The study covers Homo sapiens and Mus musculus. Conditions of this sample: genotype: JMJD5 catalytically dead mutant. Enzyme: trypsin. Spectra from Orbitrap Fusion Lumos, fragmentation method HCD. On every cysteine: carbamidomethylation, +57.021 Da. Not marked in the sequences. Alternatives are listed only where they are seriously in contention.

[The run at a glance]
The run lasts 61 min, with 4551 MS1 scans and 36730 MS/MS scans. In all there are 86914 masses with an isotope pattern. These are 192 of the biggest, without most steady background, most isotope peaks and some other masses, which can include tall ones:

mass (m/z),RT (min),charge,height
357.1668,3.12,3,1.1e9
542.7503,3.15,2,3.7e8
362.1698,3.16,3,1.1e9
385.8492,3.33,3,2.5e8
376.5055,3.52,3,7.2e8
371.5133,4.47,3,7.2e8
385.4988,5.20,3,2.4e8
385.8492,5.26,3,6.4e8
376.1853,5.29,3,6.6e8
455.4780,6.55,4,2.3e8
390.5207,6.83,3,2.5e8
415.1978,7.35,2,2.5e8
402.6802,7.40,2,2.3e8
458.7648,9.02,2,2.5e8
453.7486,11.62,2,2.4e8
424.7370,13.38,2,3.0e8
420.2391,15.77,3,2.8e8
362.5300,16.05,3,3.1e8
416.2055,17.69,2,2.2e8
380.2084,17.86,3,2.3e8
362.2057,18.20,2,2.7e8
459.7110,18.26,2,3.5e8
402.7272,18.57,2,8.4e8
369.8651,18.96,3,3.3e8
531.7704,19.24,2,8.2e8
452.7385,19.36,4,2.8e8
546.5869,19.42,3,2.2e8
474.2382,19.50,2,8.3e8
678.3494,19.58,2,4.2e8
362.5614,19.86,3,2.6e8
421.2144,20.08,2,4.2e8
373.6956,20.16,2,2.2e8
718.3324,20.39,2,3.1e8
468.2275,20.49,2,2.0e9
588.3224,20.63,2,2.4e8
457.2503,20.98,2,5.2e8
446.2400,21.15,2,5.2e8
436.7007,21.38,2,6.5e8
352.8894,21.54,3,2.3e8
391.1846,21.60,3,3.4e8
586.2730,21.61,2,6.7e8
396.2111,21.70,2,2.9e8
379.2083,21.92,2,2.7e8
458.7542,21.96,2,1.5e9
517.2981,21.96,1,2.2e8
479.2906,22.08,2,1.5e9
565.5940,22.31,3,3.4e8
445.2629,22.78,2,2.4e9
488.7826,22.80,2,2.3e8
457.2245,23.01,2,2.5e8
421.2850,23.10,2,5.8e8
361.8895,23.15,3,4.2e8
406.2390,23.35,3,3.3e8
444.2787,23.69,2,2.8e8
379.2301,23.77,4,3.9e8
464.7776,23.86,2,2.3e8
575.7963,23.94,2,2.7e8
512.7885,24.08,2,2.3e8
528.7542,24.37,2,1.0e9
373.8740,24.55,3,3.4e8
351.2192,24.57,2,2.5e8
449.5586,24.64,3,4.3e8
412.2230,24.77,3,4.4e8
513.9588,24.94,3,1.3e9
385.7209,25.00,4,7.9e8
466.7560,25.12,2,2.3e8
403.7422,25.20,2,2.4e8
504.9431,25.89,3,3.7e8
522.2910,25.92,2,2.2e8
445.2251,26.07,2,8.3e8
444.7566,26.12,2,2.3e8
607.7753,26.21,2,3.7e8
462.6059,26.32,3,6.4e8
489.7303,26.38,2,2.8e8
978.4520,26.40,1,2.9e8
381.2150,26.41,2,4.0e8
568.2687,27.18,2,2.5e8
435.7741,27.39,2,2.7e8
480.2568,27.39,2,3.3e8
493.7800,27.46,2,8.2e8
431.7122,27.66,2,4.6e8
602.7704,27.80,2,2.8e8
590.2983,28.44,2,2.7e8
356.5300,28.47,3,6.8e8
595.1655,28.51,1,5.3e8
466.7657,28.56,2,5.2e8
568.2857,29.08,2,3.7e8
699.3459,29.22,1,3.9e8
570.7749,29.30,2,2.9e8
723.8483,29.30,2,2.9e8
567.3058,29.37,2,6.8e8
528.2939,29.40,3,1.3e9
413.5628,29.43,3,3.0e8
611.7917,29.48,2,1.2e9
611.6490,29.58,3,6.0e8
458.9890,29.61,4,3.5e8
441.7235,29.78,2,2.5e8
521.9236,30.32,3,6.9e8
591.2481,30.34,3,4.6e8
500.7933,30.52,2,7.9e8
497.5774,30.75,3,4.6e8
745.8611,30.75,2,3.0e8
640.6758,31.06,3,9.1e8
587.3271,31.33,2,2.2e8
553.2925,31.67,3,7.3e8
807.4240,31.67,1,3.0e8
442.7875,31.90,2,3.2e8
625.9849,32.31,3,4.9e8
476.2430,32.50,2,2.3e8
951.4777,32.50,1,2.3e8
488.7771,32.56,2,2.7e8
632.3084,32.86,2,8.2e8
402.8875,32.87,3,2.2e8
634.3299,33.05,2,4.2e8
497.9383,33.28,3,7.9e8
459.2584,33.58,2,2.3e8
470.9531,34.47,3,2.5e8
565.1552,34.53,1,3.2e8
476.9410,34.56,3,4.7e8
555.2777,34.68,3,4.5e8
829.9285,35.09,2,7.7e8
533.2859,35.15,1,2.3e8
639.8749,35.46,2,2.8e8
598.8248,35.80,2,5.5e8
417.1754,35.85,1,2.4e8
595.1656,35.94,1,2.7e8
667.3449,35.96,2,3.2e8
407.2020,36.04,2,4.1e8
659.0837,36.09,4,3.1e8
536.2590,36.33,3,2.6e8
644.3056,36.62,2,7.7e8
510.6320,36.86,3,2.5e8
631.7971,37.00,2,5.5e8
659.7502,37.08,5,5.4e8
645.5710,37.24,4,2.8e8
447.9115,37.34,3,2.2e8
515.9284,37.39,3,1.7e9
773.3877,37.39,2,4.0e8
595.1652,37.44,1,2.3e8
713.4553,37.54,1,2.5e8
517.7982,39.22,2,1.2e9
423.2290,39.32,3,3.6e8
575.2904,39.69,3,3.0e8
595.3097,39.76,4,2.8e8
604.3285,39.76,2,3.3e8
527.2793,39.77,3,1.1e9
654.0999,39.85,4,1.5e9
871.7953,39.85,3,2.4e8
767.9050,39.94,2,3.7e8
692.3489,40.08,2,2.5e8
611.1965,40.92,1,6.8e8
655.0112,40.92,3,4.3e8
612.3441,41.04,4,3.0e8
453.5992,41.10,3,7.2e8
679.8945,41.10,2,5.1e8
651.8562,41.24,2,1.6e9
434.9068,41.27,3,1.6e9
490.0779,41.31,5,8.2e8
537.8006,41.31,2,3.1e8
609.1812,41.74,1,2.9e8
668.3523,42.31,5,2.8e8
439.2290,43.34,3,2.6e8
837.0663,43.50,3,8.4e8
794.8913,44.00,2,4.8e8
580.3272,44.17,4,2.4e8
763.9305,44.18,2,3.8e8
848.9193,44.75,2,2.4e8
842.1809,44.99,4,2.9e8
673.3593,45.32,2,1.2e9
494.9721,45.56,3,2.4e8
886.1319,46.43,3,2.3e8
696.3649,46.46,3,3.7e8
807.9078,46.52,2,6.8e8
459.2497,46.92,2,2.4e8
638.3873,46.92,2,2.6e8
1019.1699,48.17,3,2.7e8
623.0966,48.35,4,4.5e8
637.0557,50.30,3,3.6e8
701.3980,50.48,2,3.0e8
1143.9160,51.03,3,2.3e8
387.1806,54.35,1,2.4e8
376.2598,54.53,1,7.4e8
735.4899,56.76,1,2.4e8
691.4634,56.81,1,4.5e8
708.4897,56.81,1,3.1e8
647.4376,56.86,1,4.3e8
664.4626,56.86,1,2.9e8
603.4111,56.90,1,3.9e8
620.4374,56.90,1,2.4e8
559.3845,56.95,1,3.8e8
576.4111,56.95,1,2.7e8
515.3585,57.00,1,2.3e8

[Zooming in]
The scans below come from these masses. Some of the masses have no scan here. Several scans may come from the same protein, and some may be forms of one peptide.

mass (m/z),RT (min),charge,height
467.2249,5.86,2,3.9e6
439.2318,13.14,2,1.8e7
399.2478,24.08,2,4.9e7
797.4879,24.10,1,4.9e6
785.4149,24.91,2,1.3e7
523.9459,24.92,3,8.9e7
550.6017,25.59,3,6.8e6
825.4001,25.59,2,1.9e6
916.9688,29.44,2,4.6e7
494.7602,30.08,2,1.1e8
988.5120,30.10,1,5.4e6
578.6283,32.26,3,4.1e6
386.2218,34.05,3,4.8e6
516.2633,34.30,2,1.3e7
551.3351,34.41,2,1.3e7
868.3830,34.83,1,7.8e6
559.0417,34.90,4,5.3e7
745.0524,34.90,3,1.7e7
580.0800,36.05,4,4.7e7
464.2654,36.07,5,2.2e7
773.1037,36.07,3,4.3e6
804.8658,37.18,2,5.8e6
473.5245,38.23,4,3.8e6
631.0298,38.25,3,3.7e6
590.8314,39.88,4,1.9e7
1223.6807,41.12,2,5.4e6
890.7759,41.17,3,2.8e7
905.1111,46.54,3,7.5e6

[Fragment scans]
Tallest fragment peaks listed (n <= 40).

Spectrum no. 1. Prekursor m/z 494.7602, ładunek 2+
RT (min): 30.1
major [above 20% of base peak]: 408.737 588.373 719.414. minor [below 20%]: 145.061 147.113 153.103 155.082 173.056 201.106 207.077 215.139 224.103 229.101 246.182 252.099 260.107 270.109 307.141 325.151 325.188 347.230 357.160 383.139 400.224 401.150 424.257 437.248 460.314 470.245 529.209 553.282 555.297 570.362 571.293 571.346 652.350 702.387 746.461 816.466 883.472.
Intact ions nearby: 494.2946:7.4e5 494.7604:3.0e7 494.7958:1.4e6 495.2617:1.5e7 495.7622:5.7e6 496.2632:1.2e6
Suggested sequence: DGPMQITVK
Match confidence: very strong, 99%
Marked peaks:
147.11,y1
246.18,y2
347.23,y3
460.31,y4
588.37,y5
719.41,y6
816.47,y7
408.74,y7^2
437.25,y8^2
173.06,b2
270.11,b3
401.15,b4
529.21,b5
570.36,y5-18
571.35,y5-17
702.39,y6-17
400.22,y7-17^2
252.10,b3-18
383.14,b4-18
145.06,a2
155.08,GP internal
201.11,PM-28 internal
215.14,IT internal
229.10,PM internal
260.11,MQ internal
357.16,PMQ internal
470.25,PMQI internal
571.29,PMQIT internal

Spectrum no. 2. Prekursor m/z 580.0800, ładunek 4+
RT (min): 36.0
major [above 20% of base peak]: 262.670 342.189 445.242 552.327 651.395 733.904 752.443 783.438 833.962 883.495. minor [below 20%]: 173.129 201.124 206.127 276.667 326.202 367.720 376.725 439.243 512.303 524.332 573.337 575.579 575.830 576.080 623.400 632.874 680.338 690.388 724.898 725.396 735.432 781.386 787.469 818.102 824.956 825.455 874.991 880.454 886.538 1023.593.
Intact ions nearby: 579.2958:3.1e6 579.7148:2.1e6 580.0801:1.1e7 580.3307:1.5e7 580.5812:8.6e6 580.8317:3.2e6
Suggested sequence: ARNPLVTVSDLQHVTLKPNSK
Match confidence: very strong, 99%
Marked peaks:
445.24,y4
573.34,y5
787.47,y7
886.54,y8
1023.59,y9
512.30,y9^2
632.87,y11^2
690.39,y12^2
733.90,y13^2
783.44,y14^2
833.96,y15^2
883.50,y16^2
342.19,b3
439.24,b4
552.33,b5
276.67,b5^2
651.40,b6
326.20,b6^2
752.44,b7
376.73,b7^2
724.90,y13-18^2
725.40,y13-17^2
824.96,y15-18^2
825.46,y15-17^2
874.99,y16-17^2
367.72,b7-18^2
524.33,a5
623.40,a6
575.58,p-18^4
575.83,p-17^4
173.13,VT-28 internal
201.12,VT internal
576.08,p-17^4 iso1

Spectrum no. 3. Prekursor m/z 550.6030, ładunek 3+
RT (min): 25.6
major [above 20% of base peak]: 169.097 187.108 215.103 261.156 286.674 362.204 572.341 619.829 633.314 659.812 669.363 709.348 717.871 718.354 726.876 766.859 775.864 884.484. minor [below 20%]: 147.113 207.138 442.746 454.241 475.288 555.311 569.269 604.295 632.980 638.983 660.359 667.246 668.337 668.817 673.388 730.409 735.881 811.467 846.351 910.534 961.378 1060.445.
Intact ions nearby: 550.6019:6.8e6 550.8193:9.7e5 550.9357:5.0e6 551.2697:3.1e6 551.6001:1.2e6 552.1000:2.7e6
Suggested sequence: VDVERS(ph)PGGTPLTNK
Match confidence: very strong, 99%
Marked peaks:
147.11,y1
261.16,y2
362.20,y3
475.29,y4
572.34,y5
286.67,y5^2
673.39,y6
730.41,y7
884.48,y9
442.75,y9^2
604.30,y11^2
668.82,y12^2
718.35,y13^2
775.86,y14^2
215.10,b2
555.31,y5-17
619.83,y12-98^2
659.81,y12-18^2
669.36,y13-98^2
709.35,y13-18^2
726.88,y14-98^2
766.86,y14-18^2
668.34,b6-98
1060.45,b10-18
187.11,a2

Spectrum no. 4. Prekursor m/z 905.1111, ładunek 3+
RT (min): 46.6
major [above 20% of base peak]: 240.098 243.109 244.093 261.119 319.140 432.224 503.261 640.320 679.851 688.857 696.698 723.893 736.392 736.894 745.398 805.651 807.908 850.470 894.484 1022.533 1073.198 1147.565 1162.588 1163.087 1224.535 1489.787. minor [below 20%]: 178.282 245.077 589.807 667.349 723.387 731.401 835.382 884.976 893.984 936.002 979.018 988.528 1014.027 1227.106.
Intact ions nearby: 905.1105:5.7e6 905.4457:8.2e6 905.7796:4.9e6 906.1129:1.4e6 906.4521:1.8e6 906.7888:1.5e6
Suggested sequence: (carb)-FQLAHPRSPTPTLPLSTSSFDEQN
Match confidence: weak, 40%
Next best: something unlisted (weak, 60%)
Marked peaks:
261.12,y2
1224.54,y11
319.14,b2
432.22,b3
503.26,b4
640.32,b5
589.81,b10^2
688.86,b12^2
1489.79,b13
745.40,b13^2
850.47,b15^2
893.98,b16^2
1162.59,b21^2
1227.11,b22^2
243.11,y2-18
244.09,y2-17
679.85,b12-18^2
736.39,b13-18^2
884.98,b16-18^2
936.00,b17-17^2
979.02,b18-18^2
1022.53,b19-18^2
245.08,DE internal
736.89,b13-18^2 iso1
894.48,b16^2 iso1
1163.09,b21^2 iso1

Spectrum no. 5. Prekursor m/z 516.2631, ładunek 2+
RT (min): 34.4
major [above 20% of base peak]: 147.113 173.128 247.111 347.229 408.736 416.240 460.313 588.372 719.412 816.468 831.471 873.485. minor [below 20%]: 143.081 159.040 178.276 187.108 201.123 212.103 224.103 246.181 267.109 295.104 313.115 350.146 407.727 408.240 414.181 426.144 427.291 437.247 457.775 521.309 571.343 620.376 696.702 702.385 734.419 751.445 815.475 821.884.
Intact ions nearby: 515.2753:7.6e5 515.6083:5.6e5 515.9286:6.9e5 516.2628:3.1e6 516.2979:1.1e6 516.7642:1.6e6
Against scan 1, the neutral mass is about 43.01 Da heavier. Recurring here: that scan's y2, y3, y4, y5, y6, y7, y7^2 and y8^2. Shifted by that mass: that scan's b3 to 313.12.
Suggested sequence: (carb)-DGPMQITVK
Match confidence: strong, 90%
Marked peaks:
147.11,y1
246.18,y2
347.23,y3
460.31,y4
588.37,y5
719.41,y6
816.47,y7
408.74,y7^2
873.49,y8
437.25,y8^2
159.04,b1
313.12,b3
571.34,y5-17
702.39,y6-17
295.10,b3-18
426.14,b4-18
173.13,TV-28 internal
201.12,TV internal
414.18,GPMQ internal

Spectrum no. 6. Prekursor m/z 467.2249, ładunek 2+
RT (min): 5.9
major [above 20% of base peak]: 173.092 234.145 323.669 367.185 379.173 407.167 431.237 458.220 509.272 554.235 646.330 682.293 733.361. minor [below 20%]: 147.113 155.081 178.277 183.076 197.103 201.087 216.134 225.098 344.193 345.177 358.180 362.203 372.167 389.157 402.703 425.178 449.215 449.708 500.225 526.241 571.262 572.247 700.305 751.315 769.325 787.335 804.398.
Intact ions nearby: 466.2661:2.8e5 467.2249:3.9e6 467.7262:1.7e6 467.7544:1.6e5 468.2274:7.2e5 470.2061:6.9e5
Suggested sequence: EASHFQSK
Match confidence: very strong, 99%
Marked peaks:
147.11,y1
234.15,y2
362.20,y3
509.27,y4
646.33,y5
323.67,y5^2
733.36,y6
367.19,y6^2
804.40,y7
402.70,y7^2
201.09,b2
425.18,b4
572.25,b5
700.31,b6
787.34,b7
216.13,y2-18
344.19,y3-18
345.18,y3-17
358.18,y6-18^2
183.08,b2-18
407.17,b4-18
554.24,b5-18
682.29,b6-18
769.33,b7-18
173.09,a2
458.22,p-18^2
197.10,SH-28 internal
225.10,SH internal
372.17,SHF internal
500.23,SHFQ internal

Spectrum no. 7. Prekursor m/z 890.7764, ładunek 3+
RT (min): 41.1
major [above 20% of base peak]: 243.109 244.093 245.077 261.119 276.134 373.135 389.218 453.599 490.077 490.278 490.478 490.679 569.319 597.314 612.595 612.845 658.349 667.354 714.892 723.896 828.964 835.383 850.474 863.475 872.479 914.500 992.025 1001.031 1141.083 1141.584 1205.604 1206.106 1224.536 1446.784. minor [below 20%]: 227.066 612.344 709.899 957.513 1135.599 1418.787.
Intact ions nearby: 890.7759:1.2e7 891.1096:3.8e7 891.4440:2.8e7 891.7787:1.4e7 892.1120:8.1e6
Suggested sequence: FQLAHPRSPTPTLPLSTSSFDEQN
Match confidence: strong, 90%
Marked peaks:
261.12,y2
1224.54,y11
276.13,b2
389.22,b3
597.31,b5
850.47,b7
1135.60,b10
667.35,b12^2
1446.78,b13
723.90,b13^2
828.96,b15^2
872.48,b16^2
1141.08,b21^2
1205.60,b22^2
243.11,y2-18
244.09,y2-17
373.14,y3-17
658.35,b12-18^2
714.89,b13-18^2
863.48,b16-18^2
914.50,b17-17^2
957.51,b18-18^2
1001.03,b19-18^2
569.32,a5
1418.79,a13
227.07,DE-18 internal
245.08,DE internal
1141.58,b21^2 iso1
1206.11,b22^2 iso1

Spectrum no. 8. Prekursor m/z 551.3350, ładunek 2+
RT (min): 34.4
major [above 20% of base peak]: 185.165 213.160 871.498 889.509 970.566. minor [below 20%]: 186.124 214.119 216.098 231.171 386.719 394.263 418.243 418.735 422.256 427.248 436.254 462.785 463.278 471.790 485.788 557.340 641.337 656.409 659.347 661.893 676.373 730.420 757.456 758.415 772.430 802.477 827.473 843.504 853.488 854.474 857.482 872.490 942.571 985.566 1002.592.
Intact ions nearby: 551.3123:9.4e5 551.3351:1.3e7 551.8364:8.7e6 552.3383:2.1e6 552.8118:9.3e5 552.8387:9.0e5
Suggested sequence: VLSTRVTNVL
Match confidence: very strong, 99%
Marked peaks:
231.17,y2
802.48,y7
889.51,y8
1002.59,y9
213.16,b2
557.34,b5
656.41,b6
757.46,b7
871.50,b8
436.25,b8^2
970.57,b9
485.79,b9^2
872.49,y8-17
985.57,y9-17
853.49,b8-18
854.47,b8-17
427.25,b8-18^2
185.17,a2
843.50,a8
942.57,a9
186.12,NV-28 internal
214.12,NV internal
216.10,TN internal

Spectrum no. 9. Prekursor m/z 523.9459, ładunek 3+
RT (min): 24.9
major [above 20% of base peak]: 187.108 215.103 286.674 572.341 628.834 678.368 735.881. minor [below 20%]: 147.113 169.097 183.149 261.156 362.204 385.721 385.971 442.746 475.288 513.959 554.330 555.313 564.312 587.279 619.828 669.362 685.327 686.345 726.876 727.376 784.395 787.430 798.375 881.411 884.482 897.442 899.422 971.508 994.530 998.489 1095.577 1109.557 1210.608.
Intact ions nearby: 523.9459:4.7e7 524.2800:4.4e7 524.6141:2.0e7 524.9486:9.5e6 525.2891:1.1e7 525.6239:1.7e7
Against scan 3, this peptide measures about 79.97 Da lighter. Recurring here: scan 3's y1, y2, y3, y4, y5, y5^2, y9 and y9^2. Shifted by that mass, divided by the ion's charge: scan 3's y11^2 to 564.31, y12^2 to 628.83, y13^2 to 678.37, y14^2 to 735.88.
Suggested sequence: VDVERSPGGTPLTNK
Match confidence: very strong, 99%
Marked peaks:
147.11,y1
261.16,y2
362.20,y3
475.29,y4
572.34,y5
286.67,y5^2
787.43,y8
884.48,y9
442.75,y9^2
971.51,y10
564.31,y11^2
628.83,y12^2
678.37,y13^2
735.88,y14^2
215.10,b2
686.35,b6
897.44,b9
998.49,b10
554.33,y5-18
555.31,y5-17
619.83,y12-18^2
669.36,y13-18^2
726.88,y14-18^2
187.11,a2
727.38,y14-18^2 iso1

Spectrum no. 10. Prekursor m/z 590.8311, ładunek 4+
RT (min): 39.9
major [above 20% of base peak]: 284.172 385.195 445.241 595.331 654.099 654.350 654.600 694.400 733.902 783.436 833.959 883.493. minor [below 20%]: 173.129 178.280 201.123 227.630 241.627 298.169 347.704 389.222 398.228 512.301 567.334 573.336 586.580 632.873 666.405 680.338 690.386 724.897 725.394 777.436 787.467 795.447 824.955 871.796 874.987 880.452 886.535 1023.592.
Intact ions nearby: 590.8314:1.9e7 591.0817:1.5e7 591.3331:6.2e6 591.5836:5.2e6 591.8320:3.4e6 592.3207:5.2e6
Against scan 2, this peptide measures about 43.00 Da heavier. The peaks in common include scan 2's y9, y9^2, y11^2, y12^2, y13^2, y14^2, y15^2 and y16^2. Moved by the same mass, divided by the ion's charge: that scan's b3 to 385.20, b5 to 595.33, b5^2 to 298.17, b6 to 694.40, b6^2 to 347.70.
Suggested sequence: (carb)-ARNPLVTVSDLQHVTLKPNSK
Match confidence: strong, 85%
Next best: something unlisted (very weak, 15%)
Marked peaks:
445.24,y4
573.34,y5
787.47,y7
886.54,y8
1023.59,y9
512.30,y9^2
632.87,y11^2
690.39,y12^2
733.90,y13^2
783.44,y14^2
833.96,y15^2
883.49,y16^2
385.20,b3
241.63,b4^2
595.33,b5
298.17,b5^2
694.40,b6
347.70,b6^2
795.45,b7
398.23,b7^2
724.90,y13-18^2
725.39,y13-17^2
824.96,y15-18^2
874.99,y16-17^2
777.44,b7-18
389.22,b7-18^2
567.33,a5
666.41,a6
586.58,p-17^4
173.13,VT-28 internal
201.12,VT internal

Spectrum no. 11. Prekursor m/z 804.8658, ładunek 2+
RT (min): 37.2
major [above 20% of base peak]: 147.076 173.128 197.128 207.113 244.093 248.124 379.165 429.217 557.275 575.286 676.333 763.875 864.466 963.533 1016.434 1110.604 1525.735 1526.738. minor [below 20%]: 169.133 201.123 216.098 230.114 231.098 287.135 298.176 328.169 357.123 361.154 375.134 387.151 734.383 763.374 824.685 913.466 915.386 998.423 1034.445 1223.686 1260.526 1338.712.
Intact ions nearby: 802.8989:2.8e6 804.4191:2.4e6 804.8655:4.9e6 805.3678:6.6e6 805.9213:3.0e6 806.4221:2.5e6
Suggested sequence: ENMETGTGLTPVMTQ
Match confidence: very strong, 99%
Marked peaks:
147.08,y1
248.12,y2
379.17,y3
575.29,y5
676.33,y6
244.09,b2
375.13,b3
1034.45,b10
230.11,y2-18
231.10,y2-17
361.15,y3-18
557.28,y5-18
357.12,b3-18
915.39,b9-18
1016.43,b10-18
216.10,a2
169.13,PV-28 internal
197.13,PV internal
298.18,TPV internal
328.17,PVM internal
429.22,TPVM internal

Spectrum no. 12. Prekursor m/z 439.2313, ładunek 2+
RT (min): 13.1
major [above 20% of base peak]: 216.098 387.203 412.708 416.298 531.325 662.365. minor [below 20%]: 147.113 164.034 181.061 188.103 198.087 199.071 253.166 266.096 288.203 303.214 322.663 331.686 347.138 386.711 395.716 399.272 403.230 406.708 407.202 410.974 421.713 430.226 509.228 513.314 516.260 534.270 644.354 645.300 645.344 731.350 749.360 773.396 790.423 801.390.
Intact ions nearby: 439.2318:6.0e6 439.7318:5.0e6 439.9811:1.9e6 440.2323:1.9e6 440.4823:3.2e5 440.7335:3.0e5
Suggested sequence: SQMDLRK
Match confidence: very strong, 99%
Marked peaks:
147.11,y1
303.21,y2
416.30,y3
531.33,y4
662.37,y5
331.69,y5^2
790.42,y6
395.72,y6^2
216.10,b2
347.14,b3
731.35,b6
399.27,y3-17
513.31,y4-18
644.35,y5-18
645.34,y5-17
773.40,y6-17
386.71,y6-18^2
387.20,y6-17^2
198.09,b2-18
199.07,b2-17
188.10,a2
430.23,p-18^2
516.26,MDLR internal

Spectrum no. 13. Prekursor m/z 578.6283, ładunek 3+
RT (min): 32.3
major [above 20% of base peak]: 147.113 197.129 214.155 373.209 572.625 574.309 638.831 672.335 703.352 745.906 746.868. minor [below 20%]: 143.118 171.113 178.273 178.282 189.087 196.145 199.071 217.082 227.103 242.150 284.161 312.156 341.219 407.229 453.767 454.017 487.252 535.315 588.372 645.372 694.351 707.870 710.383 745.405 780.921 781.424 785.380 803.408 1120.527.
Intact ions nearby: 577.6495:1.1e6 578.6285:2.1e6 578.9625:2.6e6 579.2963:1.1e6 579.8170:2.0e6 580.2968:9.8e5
Suggested sequence: QLSEEYERIVNPEK
Match confidence: very strong, 99%
Marked peaks:
147.11,y1
373.21,y3
487.25,y4
574.31,y9^2
638.83,y10^2
703.35,y11^2
746.87,y12^2
803.41,y13^2
242.15,b2
694.35,y11-18^2
312.16,b3-17
672.34,b11-18^2
785.38,b13-18^2
214.16,a2
572.63,p-18^3
189.09,SE-28 internal
199.07,SE-18 internal
217.08,SE internal
227.10,PE internal

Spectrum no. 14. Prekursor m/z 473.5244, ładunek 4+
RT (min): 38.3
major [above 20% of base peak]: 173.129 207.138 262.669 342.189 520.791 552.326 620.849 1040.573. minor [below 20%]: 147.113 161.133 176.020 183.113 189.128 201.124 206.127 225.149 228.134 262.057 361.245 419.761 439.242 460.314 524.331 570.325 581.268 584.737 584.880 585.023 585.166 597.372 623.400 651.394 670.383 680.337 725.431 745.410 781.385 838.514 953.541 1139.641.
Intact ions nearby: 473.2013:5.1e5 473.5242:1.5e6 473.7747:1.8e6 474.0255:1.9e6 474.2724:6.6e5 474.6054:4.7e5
Against scan 2, the neutral mass is about 426.22 Da lighter. Shared peaks include that scan's b3, b4, b5 and b6. Moved by the same mass, divided by the ion's charge: scan 2's y5 to 147.11 (y1 here), y7 to 361.25 (y3 here), y8 to 460.31 (y4 here), y9 to 597.37 (y5 here), y11^2 to 419.76 (y7^2 here).
Suggested sequence: ARNPLVTVSDLQHVTLK
Match confidence: very strong, 99%
Marked peaks:
147.11,y1
361.25,y3
460.31,y4
597.37,y5
725.43,y6
838.51,y7
419.76,y7^2
953.54,y8
1040.57,y9
520.79,y9^2
1139.64,y10
570.33,y10^2
620.85,y11^2
670.38,y12^2
342.19,b3
439.24,b4
552.33,b5
651.39,b6
524.33,a5
623.40,a6
173.13,VT-28 internal
183.11,VT-18 internal
201.12,VT internal

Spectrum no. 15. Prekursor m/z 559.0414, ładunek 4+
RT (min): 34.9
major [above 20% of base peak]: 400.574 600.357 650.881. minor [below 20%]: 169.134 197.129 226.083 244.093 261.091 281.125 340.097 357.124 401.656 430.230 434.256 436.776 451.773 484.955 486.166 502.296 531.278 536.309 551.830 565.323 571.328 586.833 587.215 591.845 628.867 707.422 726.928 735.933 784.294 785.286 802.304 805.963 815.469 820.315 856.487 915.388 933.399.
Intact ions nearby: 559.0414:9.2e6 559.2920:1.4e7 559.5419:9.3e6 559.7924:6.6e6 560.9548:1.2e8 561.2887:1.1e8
Suggested sequence: ENMETGTGLTPVMTQALRRK
Match confidence: strong, 90%
Marked peaks:
436.78,y7^2
502.30,y8^2
551.83,y9^2
600.36,y10^2
400.57,y10^3
650.88,y11^2
434.26,y11^3
707.42,y12^2
735.93,y13^2
244.09,b2
820.32,b8
933.40,b9
591.85,y10-17^2
726.93,y13-18^2
805.96,y15-18^2
856.49,y16-18^2
226.08,b2-18
357.12,b3-18
486.17,b4-18
587.22,b5-18
802.30,b8-18
915.39,b9-18
169.13,PV-28 internal
197.13,PV internal
261.09,ME internal

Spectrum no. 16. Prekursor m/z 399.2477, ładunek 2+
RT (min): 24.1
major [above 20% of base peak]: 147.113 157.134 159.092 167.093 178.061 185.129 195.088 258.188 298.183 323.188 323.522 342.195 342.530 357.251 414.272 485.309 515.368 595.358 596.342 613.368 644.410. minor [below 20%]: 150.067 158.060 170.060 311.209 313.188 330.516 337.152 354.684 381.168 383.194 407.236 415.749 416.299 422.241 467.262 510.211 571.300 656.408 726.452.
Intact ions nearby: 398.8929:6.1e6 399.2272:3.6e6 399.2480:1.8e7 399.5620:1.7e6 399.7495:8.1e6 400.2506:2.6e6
Suggested sequence: ALQAGPLK
Match confidence: very strong, 99%
Marked peaks:
147.11,y1
357.25,y3
414.27,y4
485.31,y5
613.37,y6
726.45,y7
185.13,b2
313.19,b3
596.34,y6-17
157.13,a2

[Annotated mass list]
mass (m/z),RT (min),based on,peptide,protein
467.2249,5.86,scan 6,EASHFQSK,PRR11
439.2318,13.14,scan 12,SQMDLRK,PRR11
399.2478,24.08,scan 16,ALQAGPLK,PRR11
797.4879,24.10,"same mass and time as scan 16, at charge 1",ALQAGPLK,PRR11
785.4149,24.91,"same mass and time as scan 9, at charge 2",VDVERSPGGTPLTNK,PRR11
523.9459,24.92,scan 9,VDVERSPGGTPLTNK,PRR11
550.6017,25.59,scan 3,VDVERS(ph)PGGTPLTNK,PRR11
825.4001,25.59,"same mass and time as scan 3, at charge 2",VDVERS(ph)PGGTPLTNK,PRR11
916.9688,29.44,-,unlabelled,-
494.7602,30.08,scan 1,DGPMQITVK,PRR11
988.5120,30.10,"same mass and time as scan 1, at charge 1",DGPMQITVK,PRR11
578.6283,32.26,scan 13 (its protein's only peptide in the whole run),QLSEEYERIVNPEK,SUPT7L (rests on one peptide)
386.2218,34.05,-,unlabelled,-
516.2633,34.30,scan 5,(carb)-DGPMQITVK,PRR11
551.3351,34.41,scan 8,VLSTRVTNVL,PRR11
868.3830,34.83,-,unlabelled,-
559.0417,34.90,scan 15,ENMETGTGLTPVMTQALRRK,PRR11
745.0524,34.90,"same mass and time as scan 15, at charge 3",ENMETGTGLTPVMTQALRRK,PRR11
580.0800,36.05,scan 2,ARNPLVTVSDLQHVTLKPNSK,PRR11
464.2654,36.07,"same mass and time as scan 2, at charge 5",ARNPLVTVSDLQHVTLKPNSK,PRR11
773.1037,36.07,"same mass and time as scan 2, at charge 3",ARNPLVTVSDLQHVTLKPNSK,PRR11
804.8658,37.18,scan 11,ENMETGTGLTPVMTQ,PRR11
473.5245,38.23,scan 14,ARNPLVTVSDLQHVTLK,PRR11
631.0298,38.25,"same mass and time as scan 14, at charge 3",ARNPLVTVSDLQHVTLK,PRR11
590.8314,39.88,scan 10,(carb)-ARNPLVTVSDLQHVTLKPNSK,PRR11
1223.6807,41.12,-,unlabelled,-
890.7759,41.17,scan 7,FQLAHPRSPTPTLPLSTSSFDEQN,PRR11
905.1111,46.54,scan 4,(carb)-FQLAHPRSPTPTLPLSTSSFDEQN (only a guess),"PRR11, if the peptide is right"

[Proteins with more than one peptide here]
- Scans 1, 2, 3, 5, 6, 7, 8, 9, 10, 11, 12, 14, 15 and 16: 11 peptides of Proline-rich protein 11 (PRR11, Q96HE9). These scans cover residues 23-30, 213-220, 222-230, 255-285, 291-297 and 302-360 of its 360 residues. Scan 4 may belong here too.